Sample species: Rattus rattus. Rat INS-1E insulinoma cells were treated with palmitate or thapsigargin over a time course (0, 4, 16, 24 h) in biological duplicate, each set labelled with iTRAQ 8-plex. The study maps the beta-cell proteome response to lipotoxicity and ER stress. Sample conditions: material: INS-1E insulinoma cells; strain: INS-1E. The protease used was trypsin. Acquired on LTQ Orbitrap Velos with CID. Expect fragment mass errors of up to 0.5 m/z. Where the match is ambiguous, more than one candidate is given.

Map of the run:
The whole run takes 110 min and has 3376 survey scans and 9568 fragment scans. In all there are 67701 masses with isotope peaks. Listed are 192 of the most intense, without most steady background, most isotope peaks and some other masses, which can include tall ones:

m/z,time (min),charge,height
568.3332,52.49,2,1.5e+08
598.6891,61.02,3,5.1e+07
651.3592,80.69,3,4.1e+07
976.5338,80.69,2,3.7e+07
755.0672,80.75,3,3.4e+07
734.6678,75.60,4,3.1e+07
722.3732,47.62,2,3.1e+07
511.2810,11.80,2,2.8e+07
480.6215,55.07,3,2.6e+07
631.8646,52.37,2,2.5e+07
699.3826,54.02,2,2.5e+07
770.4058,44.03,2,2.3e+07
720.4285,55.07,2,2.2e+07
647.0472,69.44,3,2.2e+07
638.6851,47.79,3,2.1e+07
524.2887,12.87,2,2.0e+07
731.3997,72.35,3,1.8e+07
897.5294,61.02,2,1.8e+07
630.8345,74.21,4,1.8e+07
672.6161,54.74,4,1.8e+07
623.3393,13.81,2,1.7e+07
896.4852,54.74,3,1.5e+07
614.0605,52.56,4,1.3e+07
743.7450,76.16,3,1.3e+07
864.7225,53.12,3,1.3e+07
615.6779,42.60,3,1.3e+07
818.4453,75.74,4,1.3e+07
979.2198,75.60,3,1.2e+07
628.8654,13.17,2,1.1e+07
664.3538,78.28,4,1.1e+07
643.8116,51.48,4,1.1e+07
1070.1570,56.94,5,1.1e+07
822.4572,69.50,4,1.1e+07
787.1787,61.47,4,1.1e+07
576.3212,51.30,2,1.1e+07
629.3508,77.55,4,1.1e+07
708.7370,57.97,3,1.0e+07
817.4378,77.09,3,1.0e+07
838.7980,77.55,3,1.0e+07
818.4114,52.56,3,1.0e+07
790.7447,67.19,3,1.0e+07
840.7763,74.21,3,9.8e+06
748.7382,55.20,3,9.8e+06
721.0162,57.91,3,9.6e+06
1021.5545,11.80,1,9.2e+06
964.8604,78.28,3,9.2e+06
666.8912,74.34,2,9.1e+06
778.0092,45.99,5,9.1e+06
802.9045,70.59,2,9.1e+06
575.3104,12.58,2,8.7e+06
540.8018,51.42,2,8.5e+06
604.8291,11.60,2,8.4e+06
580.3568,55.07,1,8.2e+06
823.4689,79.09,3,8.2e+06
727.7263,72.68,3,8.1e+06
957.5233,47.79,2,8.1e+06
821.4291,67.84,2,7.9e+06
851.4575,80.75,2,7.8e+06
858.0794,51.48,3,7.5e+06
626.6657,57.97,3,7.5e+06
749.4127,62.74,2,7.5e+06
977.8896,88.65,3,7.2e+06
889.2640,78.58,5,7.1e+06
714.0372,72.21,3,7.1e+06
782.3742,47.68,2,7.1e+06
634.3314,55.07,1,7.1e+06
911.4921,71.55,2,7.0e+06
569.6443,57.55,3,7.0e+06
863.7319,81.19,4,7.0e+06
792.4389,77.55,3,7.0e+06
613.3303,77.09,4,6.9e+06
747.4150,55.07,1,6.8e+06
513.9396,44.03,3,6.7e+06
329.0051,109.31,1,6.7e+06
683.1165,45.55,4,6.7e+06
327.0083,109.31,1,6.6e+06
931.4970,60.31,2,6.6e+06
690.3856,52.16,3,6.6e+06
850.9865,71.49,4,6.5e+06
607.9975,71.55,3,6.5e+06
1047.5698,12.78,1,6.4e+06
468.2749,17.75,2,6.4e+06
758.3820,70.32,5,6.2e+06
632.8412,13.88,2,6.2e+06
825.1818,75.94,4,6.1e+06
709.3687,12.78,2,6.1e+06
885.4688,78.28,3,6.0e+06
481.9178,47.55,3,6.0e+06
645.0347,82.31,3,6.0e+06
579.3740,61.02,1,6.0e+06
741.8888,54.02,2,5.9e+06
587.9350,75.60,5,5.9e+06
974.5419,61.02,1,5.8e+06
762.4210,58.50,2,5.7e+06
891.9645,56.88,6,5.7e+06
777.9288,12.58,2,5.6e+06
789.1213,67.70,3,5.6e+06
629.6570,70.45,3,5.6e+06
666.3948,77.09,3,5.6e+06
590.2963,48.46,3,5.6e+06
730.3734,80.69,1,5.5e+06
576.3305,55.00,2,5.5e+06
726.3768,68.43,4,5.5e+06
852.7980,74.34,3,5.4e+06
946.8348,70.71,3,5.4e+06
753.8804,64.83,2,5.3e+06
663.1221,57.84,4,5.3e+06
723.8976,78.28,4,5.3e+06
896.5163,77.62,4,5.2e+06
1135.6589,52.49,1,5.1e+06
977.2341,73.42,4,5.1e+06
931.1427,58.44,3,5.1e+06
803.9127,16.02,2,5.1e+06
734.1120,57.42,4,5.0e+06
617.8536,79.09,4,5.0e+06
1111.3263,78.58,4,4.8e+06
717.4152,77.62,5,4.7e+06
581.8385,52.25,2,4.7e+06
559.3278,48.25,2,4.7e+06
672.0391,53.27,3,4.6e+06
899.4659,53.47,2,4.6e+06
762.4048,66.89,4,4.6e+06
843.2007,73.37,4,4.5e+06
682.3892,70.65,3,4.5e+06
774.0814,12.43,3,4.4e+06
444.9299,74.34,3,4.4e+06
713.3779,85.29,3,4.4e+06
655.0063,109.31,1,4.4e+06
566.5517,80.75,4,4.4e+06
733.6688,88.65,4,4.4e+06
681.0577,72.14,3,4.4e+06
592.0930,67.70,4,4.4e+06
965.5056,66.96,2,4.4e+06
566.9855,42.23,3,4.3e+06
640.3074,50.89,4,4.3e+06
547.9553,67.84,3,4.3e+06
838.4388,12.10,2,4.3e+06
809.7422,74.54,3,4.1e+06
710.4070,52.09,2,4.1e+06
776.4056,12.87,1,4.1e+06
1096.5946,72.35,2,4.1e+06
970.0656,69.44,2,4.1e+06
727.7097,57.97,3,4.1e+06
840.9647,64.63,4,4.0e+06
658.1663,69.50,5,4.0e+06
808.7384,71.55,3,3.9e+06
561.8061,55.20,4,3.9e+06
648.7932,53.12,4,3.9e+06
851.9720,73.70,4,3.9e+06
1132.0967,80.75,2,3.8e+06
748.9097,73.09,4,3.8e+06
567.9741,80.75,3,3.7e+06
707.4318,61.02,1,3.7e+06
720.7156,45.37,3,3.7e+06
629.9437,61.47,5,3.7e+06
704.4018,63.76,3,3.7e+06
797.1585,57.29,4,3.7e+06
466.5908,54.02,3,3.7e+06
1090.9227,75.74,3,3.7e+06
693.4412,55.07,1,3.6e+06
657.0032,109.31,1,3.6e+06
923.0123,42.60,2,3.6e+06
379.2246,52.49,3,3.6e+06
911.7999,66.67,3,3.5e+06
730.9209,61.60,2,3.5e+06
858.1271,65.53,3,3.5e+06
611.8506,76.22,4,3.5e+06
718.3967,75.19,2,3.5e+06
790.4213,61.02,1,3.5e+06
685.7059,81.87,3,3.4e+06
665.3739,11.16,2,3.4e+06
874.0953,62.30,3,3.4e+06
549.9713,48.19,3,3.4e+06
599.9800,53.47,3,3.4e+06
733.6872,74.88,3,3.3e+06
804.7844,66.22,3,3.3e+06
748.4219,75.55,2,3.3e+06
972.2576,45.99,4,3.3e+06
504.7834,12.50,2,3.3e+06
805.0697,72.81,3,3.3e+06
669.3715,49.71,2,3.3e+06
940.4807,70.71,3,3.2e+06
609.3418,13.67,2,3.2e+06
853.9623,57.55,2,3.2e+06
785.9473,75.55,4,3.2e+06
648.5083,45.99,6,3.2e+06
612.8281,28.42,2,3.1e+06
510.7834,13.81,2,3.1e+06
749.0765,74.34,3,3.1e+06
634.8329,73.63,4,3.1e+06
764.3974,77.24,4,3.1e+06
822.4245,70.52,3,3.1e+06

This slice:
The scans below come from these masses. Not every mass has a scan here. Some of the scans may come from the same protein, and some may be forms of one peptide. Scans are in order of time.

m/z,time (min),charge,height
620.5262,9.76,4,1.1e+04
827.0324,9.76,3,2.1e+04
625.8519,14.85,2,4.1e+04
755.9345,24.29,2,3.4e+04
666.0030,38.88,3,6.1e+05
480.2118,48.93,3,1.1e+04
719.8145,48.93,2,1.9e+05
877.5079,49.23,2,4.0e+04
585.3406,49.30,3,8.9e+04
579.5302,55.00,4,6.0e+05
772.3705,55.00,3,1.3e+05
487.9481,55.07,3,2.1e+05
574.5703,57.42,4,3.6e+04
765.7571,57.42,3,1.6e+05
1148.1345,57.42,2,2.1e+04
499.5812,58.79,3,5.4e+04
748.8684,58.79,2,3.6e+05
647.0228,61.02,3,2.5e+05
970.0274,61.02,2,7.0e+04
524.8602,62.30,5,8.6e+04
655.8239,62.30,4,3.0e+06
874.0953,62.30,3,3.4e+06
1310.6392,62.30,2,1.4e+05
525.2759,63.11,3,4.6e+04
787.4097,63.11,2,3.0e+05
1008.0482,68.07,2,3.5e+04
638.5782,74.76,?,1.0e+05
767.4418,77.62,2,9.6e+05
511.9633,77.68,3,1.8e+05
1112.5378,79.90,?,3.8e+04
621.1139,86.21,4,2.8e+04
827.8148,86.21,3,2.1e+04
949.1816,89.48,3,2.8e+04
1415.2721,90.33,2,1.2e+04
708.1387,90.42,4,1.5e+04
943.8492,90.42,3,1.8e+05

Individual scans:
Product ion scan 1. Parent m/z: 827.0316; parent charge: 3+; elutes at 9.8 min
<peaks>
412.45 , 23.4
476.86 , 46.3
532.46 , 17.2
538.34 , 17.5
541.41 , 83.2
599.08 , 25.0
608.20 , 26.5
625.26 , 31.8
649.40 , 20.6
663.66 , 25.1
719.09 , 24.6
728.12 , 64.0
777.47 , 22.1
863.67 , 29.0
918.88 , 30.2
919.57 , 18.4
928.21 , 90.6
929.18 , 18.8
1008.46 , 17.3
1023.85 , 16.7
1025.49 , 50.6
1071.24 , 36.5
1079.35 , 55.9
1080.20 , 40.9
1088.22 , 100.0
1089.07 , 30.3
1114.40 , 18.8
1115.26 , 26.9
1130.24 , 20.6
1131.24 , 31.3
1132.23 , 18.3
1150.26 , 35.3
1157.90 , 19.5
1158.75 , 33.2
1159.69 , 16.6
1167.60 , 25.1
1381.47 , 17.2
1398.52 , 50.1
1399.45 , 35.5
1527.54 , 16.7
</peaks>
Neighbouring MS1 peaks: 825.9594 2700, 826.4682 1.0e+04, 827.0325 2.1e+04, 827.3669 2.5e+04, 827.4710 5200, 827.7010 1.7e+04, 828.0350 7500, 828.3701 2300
Peptide: NHSGNDERDEEDEERESK(+304.21), probability 0.99
From: PHD finger protein 6 (Phf6, A6KUK6, Rattus norvegicus)
Assigned peaks: 412.45 y4++; 476.86 y5++; 538.34 y2; 541.41 y6++; 599.08 y7++ or b15-H2O+++; 608.20 b6-NH3; 625.26 b6; 649.40 y3-H2O; 663.66 y8++; 719.09 y9-H2O++; 728.12 y9++; 863.67 y11++; 928.21 y12++; 1025.49 b9; 1071.24 y15++; 1114.40 y16++; 1381.47 b12-NH3; 1398.52 b12; 1399.45 b12 M+1; 1527.54 b13

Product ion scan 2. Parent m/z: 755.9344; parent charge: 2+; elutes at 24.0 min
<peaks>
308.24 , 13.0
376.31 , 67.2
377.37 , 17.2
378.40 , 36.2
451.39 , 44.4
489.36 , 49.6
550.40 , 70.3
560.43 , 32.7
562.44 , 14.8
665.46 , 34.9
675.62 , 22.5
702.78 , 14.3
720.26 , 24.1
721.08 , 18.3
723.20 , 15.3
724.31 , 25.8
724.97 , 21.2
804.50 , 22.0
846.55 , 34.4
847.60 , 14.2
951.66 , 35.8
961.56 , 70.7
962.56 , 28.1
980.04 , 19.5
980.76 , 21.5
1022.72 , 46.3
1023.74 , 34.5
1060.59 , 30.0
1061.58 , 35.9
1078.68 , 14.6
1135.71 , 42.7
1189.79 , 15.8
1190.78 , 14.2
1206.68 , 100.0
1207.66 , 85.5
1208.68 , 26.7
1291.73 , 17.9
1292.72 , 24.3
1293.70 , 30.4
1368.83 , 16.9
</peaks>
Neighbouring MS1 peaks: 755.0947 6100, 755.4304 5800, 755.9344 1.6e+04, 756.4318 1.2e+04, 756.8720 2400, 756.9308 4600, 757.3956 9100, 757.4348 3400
Peptide: (+304.21)-AIAGNDDVK(+304.21), probability 0.99
From: Armadillo repeat-containing protein 6 (Armc6, A0A9K3Y7P0, Rattus norvegicus)
Assigned peaks: 376.31 b1; 377.37 b1 M+1; 451.39 y1; 489.36 b2; 550.40 y2; 560.43 b3; 665.46 y3; 846.55 b6; 847.60 b6 M+1; 951.66 y6; 961.56 b7; 962.56 b7 M+1; 1022.72 y7; 1023.74 y7 M+1; 1060.59 b8; 1135.71 y8

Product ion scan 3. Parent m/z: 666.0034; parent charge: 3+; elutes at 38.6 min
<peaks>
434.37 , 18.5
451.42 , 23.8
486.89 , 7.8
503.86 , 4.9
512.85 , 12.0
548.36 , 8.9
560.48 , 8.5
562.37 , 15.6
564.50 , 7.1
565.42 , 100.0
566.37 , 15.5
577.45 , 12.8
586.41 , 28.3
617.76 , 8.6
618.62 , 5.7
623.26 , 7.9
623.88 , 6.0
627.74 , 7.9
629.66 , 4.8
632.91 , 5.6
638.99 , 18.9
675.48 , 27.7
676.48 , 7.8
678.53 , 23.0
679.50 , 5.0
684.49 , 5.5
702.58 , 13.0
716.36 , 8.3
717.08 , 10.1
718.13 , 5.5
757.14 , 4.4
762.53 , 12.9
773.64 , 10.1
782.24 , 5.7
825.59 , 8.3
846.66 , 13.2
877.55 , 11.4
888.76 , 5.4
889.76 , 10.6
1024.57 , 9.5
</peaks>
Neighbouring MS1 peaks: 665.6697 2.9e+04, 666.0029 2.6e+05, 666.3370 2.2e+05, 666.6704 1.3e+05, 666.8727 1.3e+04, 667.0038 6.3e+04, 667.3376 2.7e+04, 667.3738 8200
Peptide: (+304.21)-EQLSDM(+15.99)M(+31.99)MINK(+304.21), probability 0.55; or (+304.21)-EQLSDM(+31.99)MM(+15.99)INK(+304.21), probability 0.20; or (+304.21)-EQLSDMM(+31.99)M(+15.99)INK(+304.21), probability 0.15
From: IQ motif containing GTPase activating protein 1 (Iqgap1, A0A8I6AJK7, Rattus norvegicus)
Assigned peaks for the first candidate: 434.37 b1; 451.42 y1; 486.89 y5++; 503.86 b6-H2O++; 512.85 b6++; 560.48 y6++; 562.37 b2; 565.42 y2; 566.37 y2 M+1; 617.76 y7++; 675.48 b3; 676.48 b3 M+1; 678.53 y3; 679.50 y3 M+1; 716.36 b9++; 762.53 b4; 773.64 b10++ or y10-NH3++; 782.24 y10++; 877.55 b5; 1024.57 b6

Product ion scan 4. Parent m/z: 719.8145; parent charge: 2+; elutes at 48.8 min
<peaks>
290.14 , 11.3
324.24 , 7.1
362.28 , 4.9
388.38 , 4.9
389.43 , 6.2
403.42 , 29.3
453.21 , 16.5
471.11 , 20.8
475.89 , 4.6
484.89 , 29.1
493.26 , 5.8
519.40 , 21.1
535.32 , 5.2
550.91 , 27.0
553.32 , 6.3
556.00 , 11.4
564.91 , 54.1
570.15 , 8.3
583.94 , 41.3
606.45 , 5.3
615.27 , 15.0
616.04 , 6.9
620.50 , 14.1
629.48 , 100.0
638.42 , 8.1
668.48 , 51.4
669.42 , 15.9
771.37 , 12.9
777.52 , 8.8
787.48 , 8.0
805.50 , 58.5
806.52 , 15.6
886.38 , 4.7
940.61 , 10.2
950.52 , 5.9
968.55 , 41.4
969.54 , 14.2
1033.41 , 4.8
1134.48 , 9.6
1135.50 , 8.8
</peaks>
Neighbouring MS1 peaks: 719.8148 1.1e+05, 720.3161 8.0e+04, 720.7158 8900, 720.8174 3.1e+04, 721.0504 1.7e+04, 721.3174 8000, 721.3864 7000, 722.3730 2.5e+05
Peptide: (+304.21)-TFDHYC(+57.02)EY, probability 0.99
From: Cytoplasmic dynein 1 heavy chain 1 (Dync1h1, P38650, Rattus norvegicus)
Assigned peaks: 403.42 b4++; 453.21 y3-H2O; 471.11 y3; 484.89 b5++; 535.32 b2-H2O; 553.32 b2; 564.91 b6++; 629.48 b7++; 668.48 b3; 669.42 b3 M+1; 771.37 y5; 777.52 a4; 787.48 b4-H2O; 805.50 b4; 806.52 b4 M+1; 886.38 y6; 950.52 b5-H2O; 968.55 b5; 969.54 b5 M+1; 1033.41 y7

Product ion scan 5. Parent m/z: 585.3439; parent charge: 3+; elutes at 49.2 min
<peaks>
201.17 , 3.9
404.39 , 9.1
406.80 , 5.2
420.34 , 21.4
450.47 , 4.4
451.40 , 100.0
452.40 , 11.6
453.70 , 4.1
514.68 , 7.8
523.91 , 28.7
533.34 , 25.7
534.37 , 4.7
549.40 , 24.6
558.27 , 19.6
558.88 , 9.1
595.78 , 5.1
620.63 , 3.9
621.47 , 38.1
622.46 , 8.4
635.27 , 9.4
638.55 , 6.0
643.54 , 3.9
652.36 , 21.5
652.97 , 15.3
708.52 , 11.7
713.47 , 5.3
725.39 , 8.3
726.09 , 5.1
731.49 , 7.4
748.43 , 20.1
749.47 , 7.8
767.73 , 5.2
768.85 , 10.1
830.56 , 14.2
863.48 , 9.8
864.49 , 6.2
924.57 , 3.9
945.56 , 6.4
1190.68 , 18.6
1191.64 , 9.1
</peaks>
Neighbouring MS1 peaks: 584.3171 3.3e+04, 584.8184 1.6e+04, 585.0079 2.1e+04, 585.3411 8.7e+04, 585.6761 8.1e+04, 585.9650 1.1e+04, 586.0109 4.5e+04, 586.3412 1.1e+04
Peptide: (+304.21)-VEPTVDTSGIK(+304.21), probability 0.99
From: Filamin B (Flnb, A0A0G2JXT8, Rattus norvegicus)
Assigned peaks: 404.39 b1; 406.80 b5-H2O++; 451.40 y1; 452.40 y1 M+1; 523.91 b7++; 533.34 b2; 534.37 b2 M+1; 558.27 b8-H2O++; 595.78 b9++; 621.47 y3; 622.46 y3 M+1; 643.54 b10-H2O++; 652.36 b10++; 708.52 y4; 713.47 b4-H2O; 731.49 b4; 830.56 b5; 924.57 y6; 945.56 b6; 1190.68 b9; 1191.64 b9 M+1

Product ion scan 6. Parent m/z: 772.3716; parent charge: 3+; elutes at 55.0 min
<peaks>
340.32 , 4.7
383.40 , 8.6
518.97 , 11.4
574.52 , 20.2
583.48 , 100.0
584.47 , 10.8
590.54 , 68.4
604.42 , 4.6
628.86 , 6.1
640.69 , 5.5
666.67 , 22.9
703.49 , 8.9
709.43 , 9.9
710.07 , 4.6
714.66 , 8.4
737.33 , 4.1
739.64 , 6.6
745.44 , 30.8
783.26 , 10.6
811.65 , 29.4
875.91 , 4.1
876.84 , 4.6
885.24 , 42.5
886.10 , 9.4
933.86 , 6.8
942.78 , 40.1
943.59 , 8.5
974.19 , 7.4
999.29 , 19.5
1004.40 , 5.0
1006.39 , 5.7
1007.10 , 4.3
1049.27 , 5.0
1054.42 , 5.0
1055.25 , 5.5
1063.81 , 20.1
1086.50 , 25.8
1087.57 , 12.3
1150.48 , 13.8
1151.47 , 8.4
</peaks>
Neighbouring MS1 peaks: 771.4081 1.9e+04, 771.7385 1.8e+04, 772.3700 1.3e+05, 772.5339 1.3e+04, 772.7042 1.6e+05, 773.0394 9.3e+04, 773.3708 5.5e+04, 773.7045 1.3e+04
Peptide: (+42.01)-M(+15.99)ELDFGHFDERDK(+304.21)ASR, probability 0.99
From: Neuronal migration protein doublecortin (Dcx, Q9ESI7, Rattus norvegicus)
Assigned peaks: 383.40 y4++; 583.48 y7++; 590.54 y12+++; 628.86 y13+++; 666.67 y14+++; 709.43 b11-H2O++ or y15+++; 714.66 y9++ or b15+++; 783.26 y10++; 811.65 y11++; 875.91 y12-H2O++; 885.24 y12++; 942.78 y13++; 999.29 y14++; 1063.81 y15++; 1150.48 b9; 1151.47 b9 M+1

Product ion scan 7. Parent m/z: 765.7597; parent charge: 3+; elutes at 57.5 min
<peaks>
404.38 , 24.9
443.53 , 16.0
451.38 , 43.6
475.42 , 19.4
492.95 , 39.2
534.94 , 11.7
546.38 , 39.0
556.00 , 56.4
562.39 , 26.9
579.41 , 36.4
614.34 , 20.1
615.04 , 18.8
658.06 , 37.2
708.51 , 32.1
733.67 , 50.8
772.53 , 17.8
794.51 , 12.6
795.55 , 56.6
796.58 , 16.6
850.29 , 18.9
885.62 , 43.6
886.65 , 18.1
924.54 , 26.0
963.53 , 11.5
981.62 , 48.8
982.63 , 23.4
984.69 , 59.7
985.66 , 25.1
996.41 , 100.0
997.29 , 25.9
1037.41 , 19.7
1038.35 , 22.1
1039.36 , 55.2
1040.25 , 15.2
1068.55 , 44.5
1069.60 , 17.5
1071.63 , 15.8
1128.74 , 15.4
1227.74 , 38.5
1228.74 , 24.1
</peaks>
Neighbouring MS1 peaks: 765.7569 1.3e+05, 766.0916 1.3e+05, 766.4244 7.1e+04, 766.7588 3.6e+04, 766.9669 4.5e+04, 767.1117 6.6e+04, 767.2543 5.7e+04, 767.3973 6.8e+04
Peptide: (+304.21)-VAAPEIVSGVSGESEQK(+304.21), probability 0.99
From: Nuclear VCP-like (Nvl, A0ABK0LVZ7, Rattus norvegicus)
Assigned peaks: 404.38 b1; 443.53 b6++; 451.38 y1; 475.42 b2; 534.94 y7++; 546.38 b3; 556.00 b9-H2O++; 562.39 y2-NH3; 579.41 y2; 614.34 b10++; 658.06 b11++; 708.51 y3; 772.53 b5; 794.51 b14++; 795.55 y4; 796.58 y4 M+1; 850.29 b15-H2O++; 885.62 b6; 886.65 b6 M+1; 924.54 y5; 963.53 y6-H2O; 981.62 y6; 982.63 y6 M+1; 984.69 b7; 985.66 b7 M+1; 1068.55 y7; 1069.60 y7 M+1; 1071.63 b8; 1128.74 b9; 1227.74 b10; 1228.74 b10 M+1

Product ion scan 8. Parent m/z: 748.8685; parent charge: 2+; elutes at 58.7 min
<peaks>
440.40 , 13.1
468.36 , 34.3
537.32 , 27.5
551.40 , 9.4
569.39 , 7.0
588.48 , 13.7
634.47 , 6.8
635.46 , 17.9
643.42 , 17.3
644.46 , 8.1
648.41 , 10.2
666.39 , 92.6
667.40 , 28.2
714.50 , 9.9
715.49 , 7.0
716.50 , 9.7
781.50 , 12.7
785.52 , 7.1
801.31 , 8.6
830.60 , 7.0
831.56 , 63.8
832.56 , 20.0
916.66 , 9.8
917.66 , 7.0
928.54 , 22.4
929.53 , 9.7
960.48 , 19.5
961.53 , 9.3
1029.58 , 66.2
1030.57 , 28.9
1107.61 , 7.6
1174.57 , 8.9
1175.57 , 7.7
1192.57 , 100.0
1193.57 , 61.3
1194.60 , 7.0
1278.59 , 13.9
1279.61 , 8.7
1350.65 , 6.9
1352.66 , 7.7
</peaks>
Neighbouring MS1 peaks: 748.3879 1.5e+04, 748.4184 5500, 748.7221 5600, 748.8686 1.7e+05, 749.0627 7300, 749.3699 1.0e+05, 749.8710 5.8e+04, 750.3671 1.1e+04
Peptide: (+304.21)-YTFDEFSQR, probability 0.99
From: Unconventional myosin-VIIb (Myo7b, F1M885, Rattus norvegicus)
Assigned peaks: 440.40 a1; 468.36 b1; 537.32 y4; 551.40 b2-H2O; 569.39 b2; 648.41 y5-H2O; 666.39 y5; 667.40 y5 M+1; 716.50 b3; 781.50 y6; 831.56 b4; 832.56 b4 M+1; 928.54 y7; 929.53 y7 M+1; 960.48 b5; 961.53 b5 M+1; 1029.58 y8; 1030.57 y8 M+1; 1107.61 b6

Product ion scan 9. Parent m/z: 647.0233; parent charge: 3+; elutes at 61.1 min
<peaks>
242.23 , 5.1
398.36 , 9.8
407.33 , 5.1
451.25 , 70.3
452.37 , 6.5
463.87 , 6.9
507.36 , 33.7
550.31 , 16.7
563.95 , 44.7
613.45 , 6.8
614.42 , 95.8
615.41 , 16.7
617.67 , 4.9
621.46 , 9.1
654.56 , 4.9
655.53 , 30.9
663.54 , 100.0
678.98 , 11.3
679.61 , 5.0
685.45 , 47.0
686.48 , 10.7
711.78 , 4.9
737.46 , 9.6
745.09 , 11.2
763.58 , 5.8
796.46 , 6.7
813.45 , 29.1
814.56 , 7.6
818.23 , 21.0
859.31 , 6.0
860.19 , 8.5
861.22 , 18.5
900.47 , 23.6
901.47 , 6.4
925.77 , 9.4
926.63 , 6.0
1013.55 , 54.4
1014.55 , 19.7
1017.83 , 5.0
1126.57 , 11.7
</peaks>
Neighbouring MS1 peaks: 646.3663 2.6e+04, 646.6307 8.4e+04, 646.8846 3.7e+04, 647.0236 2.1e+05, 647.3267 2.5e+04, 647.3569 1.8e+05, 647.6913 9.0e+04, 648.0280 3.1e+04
Peptide: (+304.21)-DTSEYIIQAYK(+304.21), probability 0.99
From: N-alpha-acetyltransferase 25, NatB auxiliary subunit (Naa25, Q6QI44, Rattus norvegicus)
Assigned peaks: 407.33 y4++; 463.87 y5++; 507.36 b6++; 563.95 b7++; 614.42 y2; 615.41 y2 M+1; 654.56 b9-H2O++; 663.54 b9++; 685.45 y3; 686.48 y3 M+1; 737.46 b4; 745.09 b10++; 796.46 y4-NH3; 813.45 y4; 814.56 y4 M+1; 900.47 b5; 901.47 b5 M+1; 1013.55 b6; 1014.55 b6 M+1; 1126.57 b7

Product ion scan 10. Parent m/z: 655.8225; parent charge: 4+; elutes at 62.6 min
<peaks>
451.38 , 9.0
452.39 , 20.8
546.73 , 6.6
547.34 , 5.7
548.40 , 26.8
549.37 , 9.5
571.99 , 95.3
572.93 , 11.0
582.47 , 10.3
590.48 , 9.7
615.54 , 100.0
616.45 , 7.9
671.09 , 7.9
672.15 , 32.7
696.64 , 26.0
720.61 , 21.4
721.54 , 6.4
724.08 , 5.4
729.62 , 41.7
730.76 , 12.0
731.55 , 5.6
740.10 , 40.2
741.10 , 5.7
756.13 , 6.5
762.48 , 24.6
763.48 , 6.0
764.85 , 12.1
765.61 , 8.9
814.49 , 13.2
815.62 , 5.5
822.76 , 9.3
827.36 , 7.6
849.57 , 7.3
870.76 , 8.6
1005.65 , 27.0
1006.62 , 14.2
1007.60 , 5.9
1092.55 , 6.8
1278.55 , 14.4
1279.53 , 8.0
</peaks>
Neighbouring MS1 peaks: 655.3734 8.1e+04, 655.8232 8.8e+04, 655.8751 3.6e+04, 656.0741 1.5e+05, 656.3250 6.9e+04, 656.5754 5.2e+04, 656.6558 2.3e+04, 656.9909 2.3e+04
Peptide: (+304.21)-FSGW(+31.99)YDADLSPAGHEEAK(+304.21), probability 0.85
From: Phosphoglycerate mutase 1 (Pgam1, P25113, Rattus norvegicus)
Assigned peaks: 451.38 y1; 452.39 b1; 571.99 y8++; 582.47 b7++; 615.54 y9++; 672.15 y10++; 696.64 b9++; 720.61 y11-H2O++; 729.62 y11++; 740.10 b10++; 756.13 y12-H2O++; 762.48 y4-H2O; 764.85 y12++; 814.49 b4; 815.62 b4 M+1; 822.76 y13++; 1092.55 b6; 1278.55 b8; 1279.53 b8 M+1

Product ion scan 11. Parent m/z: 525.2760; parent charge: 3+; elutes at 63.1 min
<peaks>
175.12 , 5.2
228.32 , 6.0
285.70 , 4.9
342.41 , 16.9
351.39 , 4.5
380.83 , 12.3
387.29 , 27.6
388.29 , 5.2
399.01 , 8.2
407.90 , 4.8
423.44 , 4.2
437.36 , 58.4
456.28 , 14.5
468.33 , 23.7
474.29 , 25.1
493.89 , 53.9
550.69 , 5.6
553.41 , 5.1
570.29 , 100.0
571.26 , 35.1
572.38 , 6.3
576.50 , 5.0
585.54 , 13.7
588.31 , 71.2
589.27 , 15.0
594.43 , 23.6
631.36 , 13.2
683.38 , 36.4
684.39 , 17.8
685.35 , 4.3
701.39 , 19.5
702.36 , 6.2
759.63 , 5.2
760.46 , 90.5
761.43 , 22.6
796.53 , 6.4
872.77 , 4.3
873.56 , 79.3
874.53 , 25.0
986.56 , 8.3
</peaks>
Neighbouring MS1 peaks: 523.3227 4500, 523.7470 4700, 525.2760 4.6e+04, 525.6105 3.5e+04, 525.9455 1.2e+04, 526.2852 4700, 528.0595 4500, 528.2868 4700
Peptide: (+304.21)-YYEILNSPDR, probability 0.99
From: 14-3-3 protein epsilon (Ywhae, P62260, Rattus norvegicus)
Assigned peaks: 175.12 y1; 285.70 y5-H2O++; 342.41 y6-H2O++; 351.39 y6++; 380.83 b3++; 387.29 y3; 388.29 y3 M+1; 399.01 y7-H2O++; 407.90 y7++; 437.36 b4++; 456.28 y4-H2O; 468.33 b1; 474.29 y4; 493.89 b5++; 585.54 b7-H2O++; 588.31 y5; 589.27 y5 M+1; 594.43 b7++; 631.36 b2; 701.39 y6; 702.36 y6 M+1; 760.46 b3; 761.43 b3 M+1; 796.53 y7-H2O; 873.56 b4; 874.53 b4 M+1; 986.56 b5

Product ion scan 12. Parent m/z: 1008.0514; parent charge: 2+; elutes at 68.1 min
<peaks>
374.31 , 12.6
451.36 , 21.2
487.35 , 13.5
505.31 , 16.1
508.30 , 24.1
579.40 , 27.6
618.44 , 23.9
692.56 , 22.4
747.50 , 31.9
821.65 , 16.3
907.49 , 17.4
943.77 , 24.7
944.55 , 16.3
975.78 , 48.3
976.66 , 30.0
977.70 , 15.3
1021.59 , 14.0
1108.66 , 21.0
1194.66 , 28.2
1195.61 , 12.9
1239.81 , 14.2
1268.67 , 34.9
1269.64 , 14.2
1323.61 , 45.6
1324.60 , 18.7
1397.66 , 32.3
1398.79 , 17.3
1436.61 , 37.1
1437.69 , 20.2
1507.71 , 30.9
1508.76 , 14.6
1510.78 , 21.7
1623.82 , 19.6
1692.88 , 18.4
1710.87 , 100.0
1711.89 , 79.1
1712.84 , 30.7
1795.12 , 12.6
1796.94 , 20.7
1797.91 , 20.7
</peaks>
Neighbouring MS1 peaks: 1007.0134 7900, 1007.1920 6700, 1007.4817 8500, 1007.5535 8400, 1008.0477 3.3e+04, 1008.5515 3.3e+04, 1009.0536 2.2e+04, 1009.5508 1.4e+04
Peptide: (+304.21)-SLLEC(+57.02)SAEEIAGK(+304.21), probability 0.99
From: E3 ubiquitin-protein ligase (Ubr2, D5MTH0, Rattus norvegicus)
Assigned peaks: 451.36 y1; 487.35 b2-H2O; 505.31 b2; 508.30 y2; 579.40 y3; 618.44 b3; 692.56 y4; 747.50 b4; 821.65 y5; 907.49 b5; 1021.59 y7; 1108.66 y8; 1194.66 b8; 1195.61 b8 M+1; 1268.67 y9; 1269.64 y9 M+1; 1323.61 b9; 1324.60 b9 M+1; 1397.66 y10; 1398.79 y10 M+1; 1436.61 b10; 1437.69 b10 M+1; 1507.71 b11; 1508.76 b11 M+1; 1510.78 y11; 1623.82 y12

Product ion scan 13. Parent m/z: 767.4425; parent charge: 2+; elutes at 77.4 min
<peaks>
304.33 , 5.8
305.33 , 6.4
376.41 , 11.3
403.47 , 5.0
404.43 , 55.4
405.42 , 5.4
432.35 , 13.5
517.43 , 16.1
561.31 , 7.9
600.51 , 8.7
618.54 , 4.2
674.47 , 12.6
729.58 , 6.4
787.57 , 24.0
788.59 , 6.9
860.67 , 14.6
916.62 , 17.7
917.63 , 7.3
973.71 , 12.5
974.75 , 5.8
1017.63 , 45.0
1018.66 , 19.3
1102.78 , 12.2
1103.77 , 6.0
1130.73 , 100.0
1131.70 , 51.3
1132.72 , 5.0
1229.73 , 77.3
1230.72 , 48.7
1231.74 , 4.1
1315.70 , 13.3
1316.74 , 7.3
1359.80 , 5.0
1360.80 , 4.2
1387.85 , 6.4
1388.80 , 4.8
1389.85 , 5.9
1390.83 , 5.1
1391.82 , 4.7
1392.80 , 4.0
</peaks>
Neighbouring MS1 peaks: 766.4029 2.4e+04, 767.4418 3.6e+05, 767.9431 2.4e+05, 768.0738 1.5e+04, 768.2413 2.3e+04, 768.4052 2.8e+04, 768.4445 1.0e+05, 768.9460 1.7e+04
Peptide: (+304.21)-VLTELLEQER, probability 0.99
From: Treacher Collins Franceschetti syndrome 1, homolog (Predicted), isoform CRA_a (Tcof1_predicted, A6IXE0, Rattus norvegicus)
Assigned peaks: 304.33 y2; 376.41 a1; 404.43 b1; 405.42 b1 M+1; 432.35 y3; 517.43 b2; 561.31 y4; 600.51 b3-H2O; 618.54 b3; 674.47 y5; 729.58 b4-H2O; 787.57 y6; 788.59 y6 M+1; 860.67 b5; 916.62 y7; 917.63 y7 M+1; 973.71 b6; 974.75 b6 M+1; 1017.63 y8; 1018.66 y8 M+1; 1102.78 b7; 1103.77 b7 M+1; 1130.73 y9; 1131.70 y9 M+1; 1359.80 b9; 1360.80 b9 M+1

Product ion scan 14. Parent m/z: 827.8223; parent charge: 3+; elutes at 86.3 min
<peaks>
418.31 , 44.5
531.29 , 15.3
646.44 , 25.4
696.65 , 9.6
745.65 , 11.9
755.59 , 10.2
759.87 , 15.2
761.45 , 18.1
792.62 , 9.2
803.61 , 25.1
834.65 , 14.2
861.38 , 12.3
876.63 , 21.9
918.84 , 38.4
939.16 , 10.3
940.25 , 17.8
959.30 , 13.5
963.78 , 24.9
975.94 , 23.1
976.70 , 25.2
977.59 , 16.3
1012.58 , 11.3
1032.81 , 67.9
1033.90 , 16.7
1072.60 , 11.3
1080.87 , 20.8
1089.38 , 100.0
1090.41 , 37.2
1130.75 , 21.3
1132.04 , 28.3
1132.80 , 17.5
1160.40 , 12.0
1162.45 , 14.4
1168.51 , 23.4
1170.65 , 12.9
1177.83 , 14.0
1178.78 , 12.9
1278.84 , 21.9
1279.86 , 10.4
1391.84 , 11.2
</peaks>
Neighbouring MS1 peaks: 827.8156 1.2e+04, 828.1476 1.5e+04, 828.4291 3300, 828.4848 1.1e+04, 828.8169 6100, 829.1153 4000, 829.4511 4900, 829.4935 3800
Peptide: (+304.21)-ILDDDTIITTLENLK(+304.21)R, probability 0.90
From: Cytoplasmic dynein 1 heavy chain 1 (Dync1h1, P38650, Rattus norvegicus)
Assigned peaks: 418.31 b1; 531.29 b2; 646.44 b3; 696.65 y9++; 759.87 b11++; 761.45 b4; 803.61 y11++; 834.65 y4; 861.38 y12++; 876.63 b5; 918.84 y13++; 963.78 y5; 975.94 y14++; 1032.81 y15++; 1072.60 b7-H2O; 1177.83 y7; 1178.78 y7 M+1; 1278.84 y8; 1279.86 y8 M+1; 1391.84 y9

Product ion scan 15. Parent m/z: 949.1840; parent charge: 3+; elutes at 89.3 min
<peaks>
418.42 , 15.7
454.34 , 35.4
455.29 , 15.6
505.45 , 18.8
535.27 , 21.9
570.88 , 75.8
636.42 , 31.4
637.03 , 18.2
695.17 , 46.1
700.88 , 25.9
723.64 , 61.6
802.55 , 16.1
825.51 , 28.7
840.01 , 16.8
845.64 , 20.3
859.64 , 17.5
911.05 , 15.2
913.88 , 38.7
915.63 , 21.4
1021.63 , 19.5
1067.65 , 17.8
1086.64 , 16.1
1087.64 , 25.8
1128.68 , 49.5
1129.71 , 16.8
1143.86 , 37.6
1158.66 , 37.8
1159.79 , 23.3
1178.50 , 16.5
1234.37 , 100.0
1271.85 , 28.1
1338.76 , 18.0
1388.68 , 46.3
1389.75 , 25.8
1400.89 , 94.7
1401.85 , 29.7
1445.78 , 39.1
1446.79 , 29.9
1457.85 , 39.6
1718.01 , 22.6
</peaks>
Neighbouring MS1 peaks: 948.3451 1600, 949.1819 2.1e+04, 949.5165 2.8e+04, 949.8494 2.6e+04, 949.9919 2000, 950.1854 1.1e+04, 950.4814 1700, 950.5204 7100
Peptide: (+304.21)-LSPSLLATALEGPYPVEEIC(+57.02)LP(+15.99)R, probability 0.35
From: Scribble planar cell polarity protein (Scrib, A0ABK0LKA1, Rattus norvegicus), if the peptide is right
Assigned peaks: 418.42 b1; 505.45 b2; 636.42 b10++; 695.17 y11++; 700.88 b11++; 723.64 y12++; 802.55 b5; 859.64 b14++; 915.63 b6; 1086.64 b18++; 1087.64 b8; 1128.68 y9; 1129.71 y9 M+1; 1158.66 b9; 1159.79 b9 M+1; 1271.85 b10; 1388.68 y11; 1389.75 y11 M+1; 1400.89 b11; 1401.85 b11 M+1; 1445.78 y12; 1446.79 y12 M+1; 1457.85 b12; 1718.01 b14

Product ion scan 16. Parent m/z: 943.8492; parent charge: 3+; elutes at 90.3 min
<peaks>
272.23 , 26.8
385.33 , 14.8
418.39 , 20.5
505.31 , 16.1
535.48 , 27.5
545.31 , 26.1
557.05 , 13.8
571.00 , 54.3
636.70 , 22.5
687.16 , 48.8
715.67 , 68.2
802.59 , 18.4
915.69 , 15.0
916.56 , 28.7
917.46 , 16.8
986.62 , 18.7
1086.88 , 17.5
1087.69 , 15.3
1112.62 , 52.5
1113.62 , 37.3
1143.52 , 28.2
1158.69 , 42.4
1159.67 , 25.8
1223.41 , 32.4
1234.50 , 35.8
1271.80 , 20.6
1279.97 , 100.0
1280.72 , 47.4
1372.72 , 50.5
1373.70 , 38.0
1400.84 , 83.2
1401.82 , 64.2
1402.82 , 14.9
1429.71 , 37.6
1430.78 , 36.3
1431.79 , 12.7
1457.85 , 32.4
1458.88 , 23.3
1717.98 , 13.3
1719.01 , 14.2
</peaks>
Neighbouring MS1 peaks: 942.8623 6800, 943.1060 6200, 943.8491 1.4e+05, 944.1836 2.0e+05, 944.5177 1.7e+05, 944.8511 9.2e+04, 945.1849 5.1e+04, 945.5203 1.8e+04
Peptide: (+304.21)-LSPSLLATALEGPYPVEEIC(+57.02)LPR, probability 0.99
From: Scribble planar cell polarity protein (Scrib, A0ABK0LKA1, Rattus norvegicus)
Assigned peaks: 272.23 y2; 385.33 y3; 418.39 b1; 505.31 b2; 545.31 y4; 557.05 y9++; 636.70 b10++; 687.16 y11++; 715.67 y12++; 802.59 b5; 915.69 b6; 916.56 y7; 917.46 y7 M+1; 986.62 b7; 1086.88 b18++; 1112.62 y9; 1113.62 y9 M+1; 1143.52 b19++; 1158.69 b9; 1159.67 b9 M+1; 1223.41 b20++; 1271.80 b10; 1279.97 b21++; 1372.72 y11; 1373.70 y11 M+1; 1400.84 b11; 1401.82 b11 M+1; 1429.71 y12; 1430.78 y12 M+1; 1457.85 b12; 1458.88 b12 M+1; 1717.98 b14; 1719.01 b14 M+1

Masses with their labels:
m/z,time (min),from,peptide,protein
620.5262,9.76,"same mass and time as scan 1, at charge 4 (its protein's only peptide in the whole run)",NHSGNDERDEEDEERESK(+304.21),Phf6 (rests on one peptide)
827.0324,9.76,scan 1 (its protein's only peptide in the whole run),NHSGNDERDEEDEERESK(+304.21),Phf6 (rests on one peptide)
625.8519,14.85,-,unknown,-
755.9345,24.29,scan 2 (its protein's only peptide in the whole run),(+304.21)-AIAGNDDVK(+304.21),Armc6 (rests on one peptide)
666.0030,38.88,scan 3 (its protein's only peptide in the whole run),(+304.21)-EQLSDM(+15.99)M(+31.99)MINK(+304.21) (site uncertain),Iqgap1 (rests on one peptide)
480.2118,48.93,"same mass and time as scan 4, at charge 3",(+304.21)-TFDHYC(+57.02)EY,Dync1h1
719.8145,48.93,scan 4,(+304.21)-TFDHYC(+57.02)EY,Dync1h1
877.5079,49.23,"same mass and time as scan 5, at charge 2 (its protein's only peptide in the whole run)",(+304.21)-VEPTVDTSGIK(+304.21),Flnb (rests on one peptide)
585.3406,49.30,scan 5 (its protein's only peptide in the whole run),(+304.21)-VEPTVDTSGIK(+304.21),Flnb (rests on one peptide)
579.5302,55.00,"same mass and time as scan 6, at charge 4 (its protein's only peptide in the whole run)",(+42.01)-M(+15.99)ELDFGHFDERDK(+304.21)ASR,Dcx (rests on one peptide)
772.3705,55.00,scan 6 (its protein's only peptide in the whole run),(+42.01)-M(+15.99)ELDFGHFDERDK(+304.21)ASR,Dcx (rests on one peptide)
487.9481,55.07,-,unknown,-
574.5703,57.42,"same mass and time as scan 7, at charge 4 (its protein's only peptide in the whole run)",(+304.21)-VAAPEIVSGVSGESEQK(+304.21),Nvl (rests on one peptide)
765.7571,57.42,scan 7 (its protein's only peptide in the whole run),(+304.21)-VAAPEIVSGVSGESEQK(+304.21),Nvl (rests on one peptide)
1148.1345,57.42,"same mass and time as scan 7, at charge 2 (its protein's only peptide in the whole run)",(+304.21)-VAAPEIVSGVSGESEQK(+304.21),Nvl (rests on one peptide)
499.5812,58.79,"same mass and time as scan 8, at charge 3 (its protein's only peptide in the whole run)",(+304.21)-YTFDEFSQR,Myo7b (rests on one peptide)
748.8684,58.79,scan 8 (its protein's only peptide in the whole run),(+304.21)-YTFDEFSQR,Myo7b (rests on one peptide)
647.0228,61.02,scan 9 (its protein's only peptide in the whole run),(+304.21)-DTSEYIIQAYK(+304.21),Naa25 (rests on one peptide)
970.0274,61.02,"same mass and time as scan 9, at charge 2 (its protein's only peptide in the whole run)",(+304.21)-DTSEYIIQAYK(+304.21),Naa25 (rests on one peptide)
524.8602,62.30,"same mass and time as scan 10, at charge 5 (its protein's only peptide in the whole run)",(+304.21)-FSGW(+31.99)YDADLSPAGHEEAK(+304.21),Pgam1 (rests on one peptide)
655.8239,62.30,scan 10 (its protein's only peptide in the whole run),(+304.21)-FSGW(+31.99)YDADLSPAGHEEAK(+304.21),Pgam1 (rests on one peptide)
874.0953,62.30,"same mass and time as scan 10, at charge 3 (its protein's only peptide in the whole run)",(+304.21)-FSGW(+31.99)YDADLSPAGHEEAK(+304.21),Pgam1 (rests on one peptide)
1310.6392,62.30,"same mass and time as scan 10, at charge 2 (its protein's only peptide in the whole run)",(+304.21)-FSGW(+31.99)YDADLSPAGHEEAK(+304.21),Pgam1 (rests on one peptide)
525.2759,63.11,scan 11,(+304.21)-YYEILNSPDR,Ywhae
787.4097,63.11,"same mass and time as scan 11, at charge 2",(+304.21)-YYEILNSPDR,Ywhae
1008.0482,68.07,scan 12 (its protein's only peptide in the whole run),(+304.21)-SLLEC(+57.02)SAEEIAGK(+304.21),Ubr2 (rests on one peptide)
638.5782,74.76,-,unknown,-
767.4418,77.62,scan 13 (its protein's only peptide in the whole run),(+304.21)-VLTELLEQER,"Treacher Collins Franceschetti syndrome 1, homolog (Predicted), isoform CRA_a (A6IXE0) (rests on one peptide)"
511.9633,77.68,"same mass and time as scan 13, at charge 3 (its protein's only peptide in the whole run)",(+304.21)-VLTELLEQER,"Treacher Collins Franceschetti syndrome 1, homolog (Predicted), isoform CRA_a (A6IXE0) (rests on one peptide)"
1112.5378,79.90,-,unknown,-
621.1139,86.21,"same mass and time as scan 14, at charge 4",(+304.21)-ILDDDTIITTLENLK(+304.21)R,Dync1h1
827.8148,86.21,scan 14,(+304.21)-ILDDDTIITTLENLK(+304.21)R,Dync1h1
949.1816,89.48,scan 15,(+304.21)-LSPSLLATALEGPYPVEEIC(+57.02)LP(+15.99)R (only a guess),"Scrib, if the peptide is right"
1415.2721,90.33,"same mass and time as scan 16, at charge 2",(+304.21)-LSPSLLATALEGPYPVEEIC(+57.02)LPR,Scrib
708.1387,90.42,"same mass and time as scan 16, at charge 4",(+304.21)-LSPSLLATALEGPYPVEEIC(+57.02)LPR,Scrib
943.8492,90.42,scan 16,(+304.21)-LSPSLLATALEGPYPVEEIC(+57.02)LPR,Scrib

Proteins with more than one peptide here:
- Scans 4 and 14: 2 peptides of Cytoplasmic dynein 1 heavy chain 1 (Dync1h1, P38650, Rattus norvegicus). These scans cover residues 2632-2639 and 3758-3773 of its 4644 residues.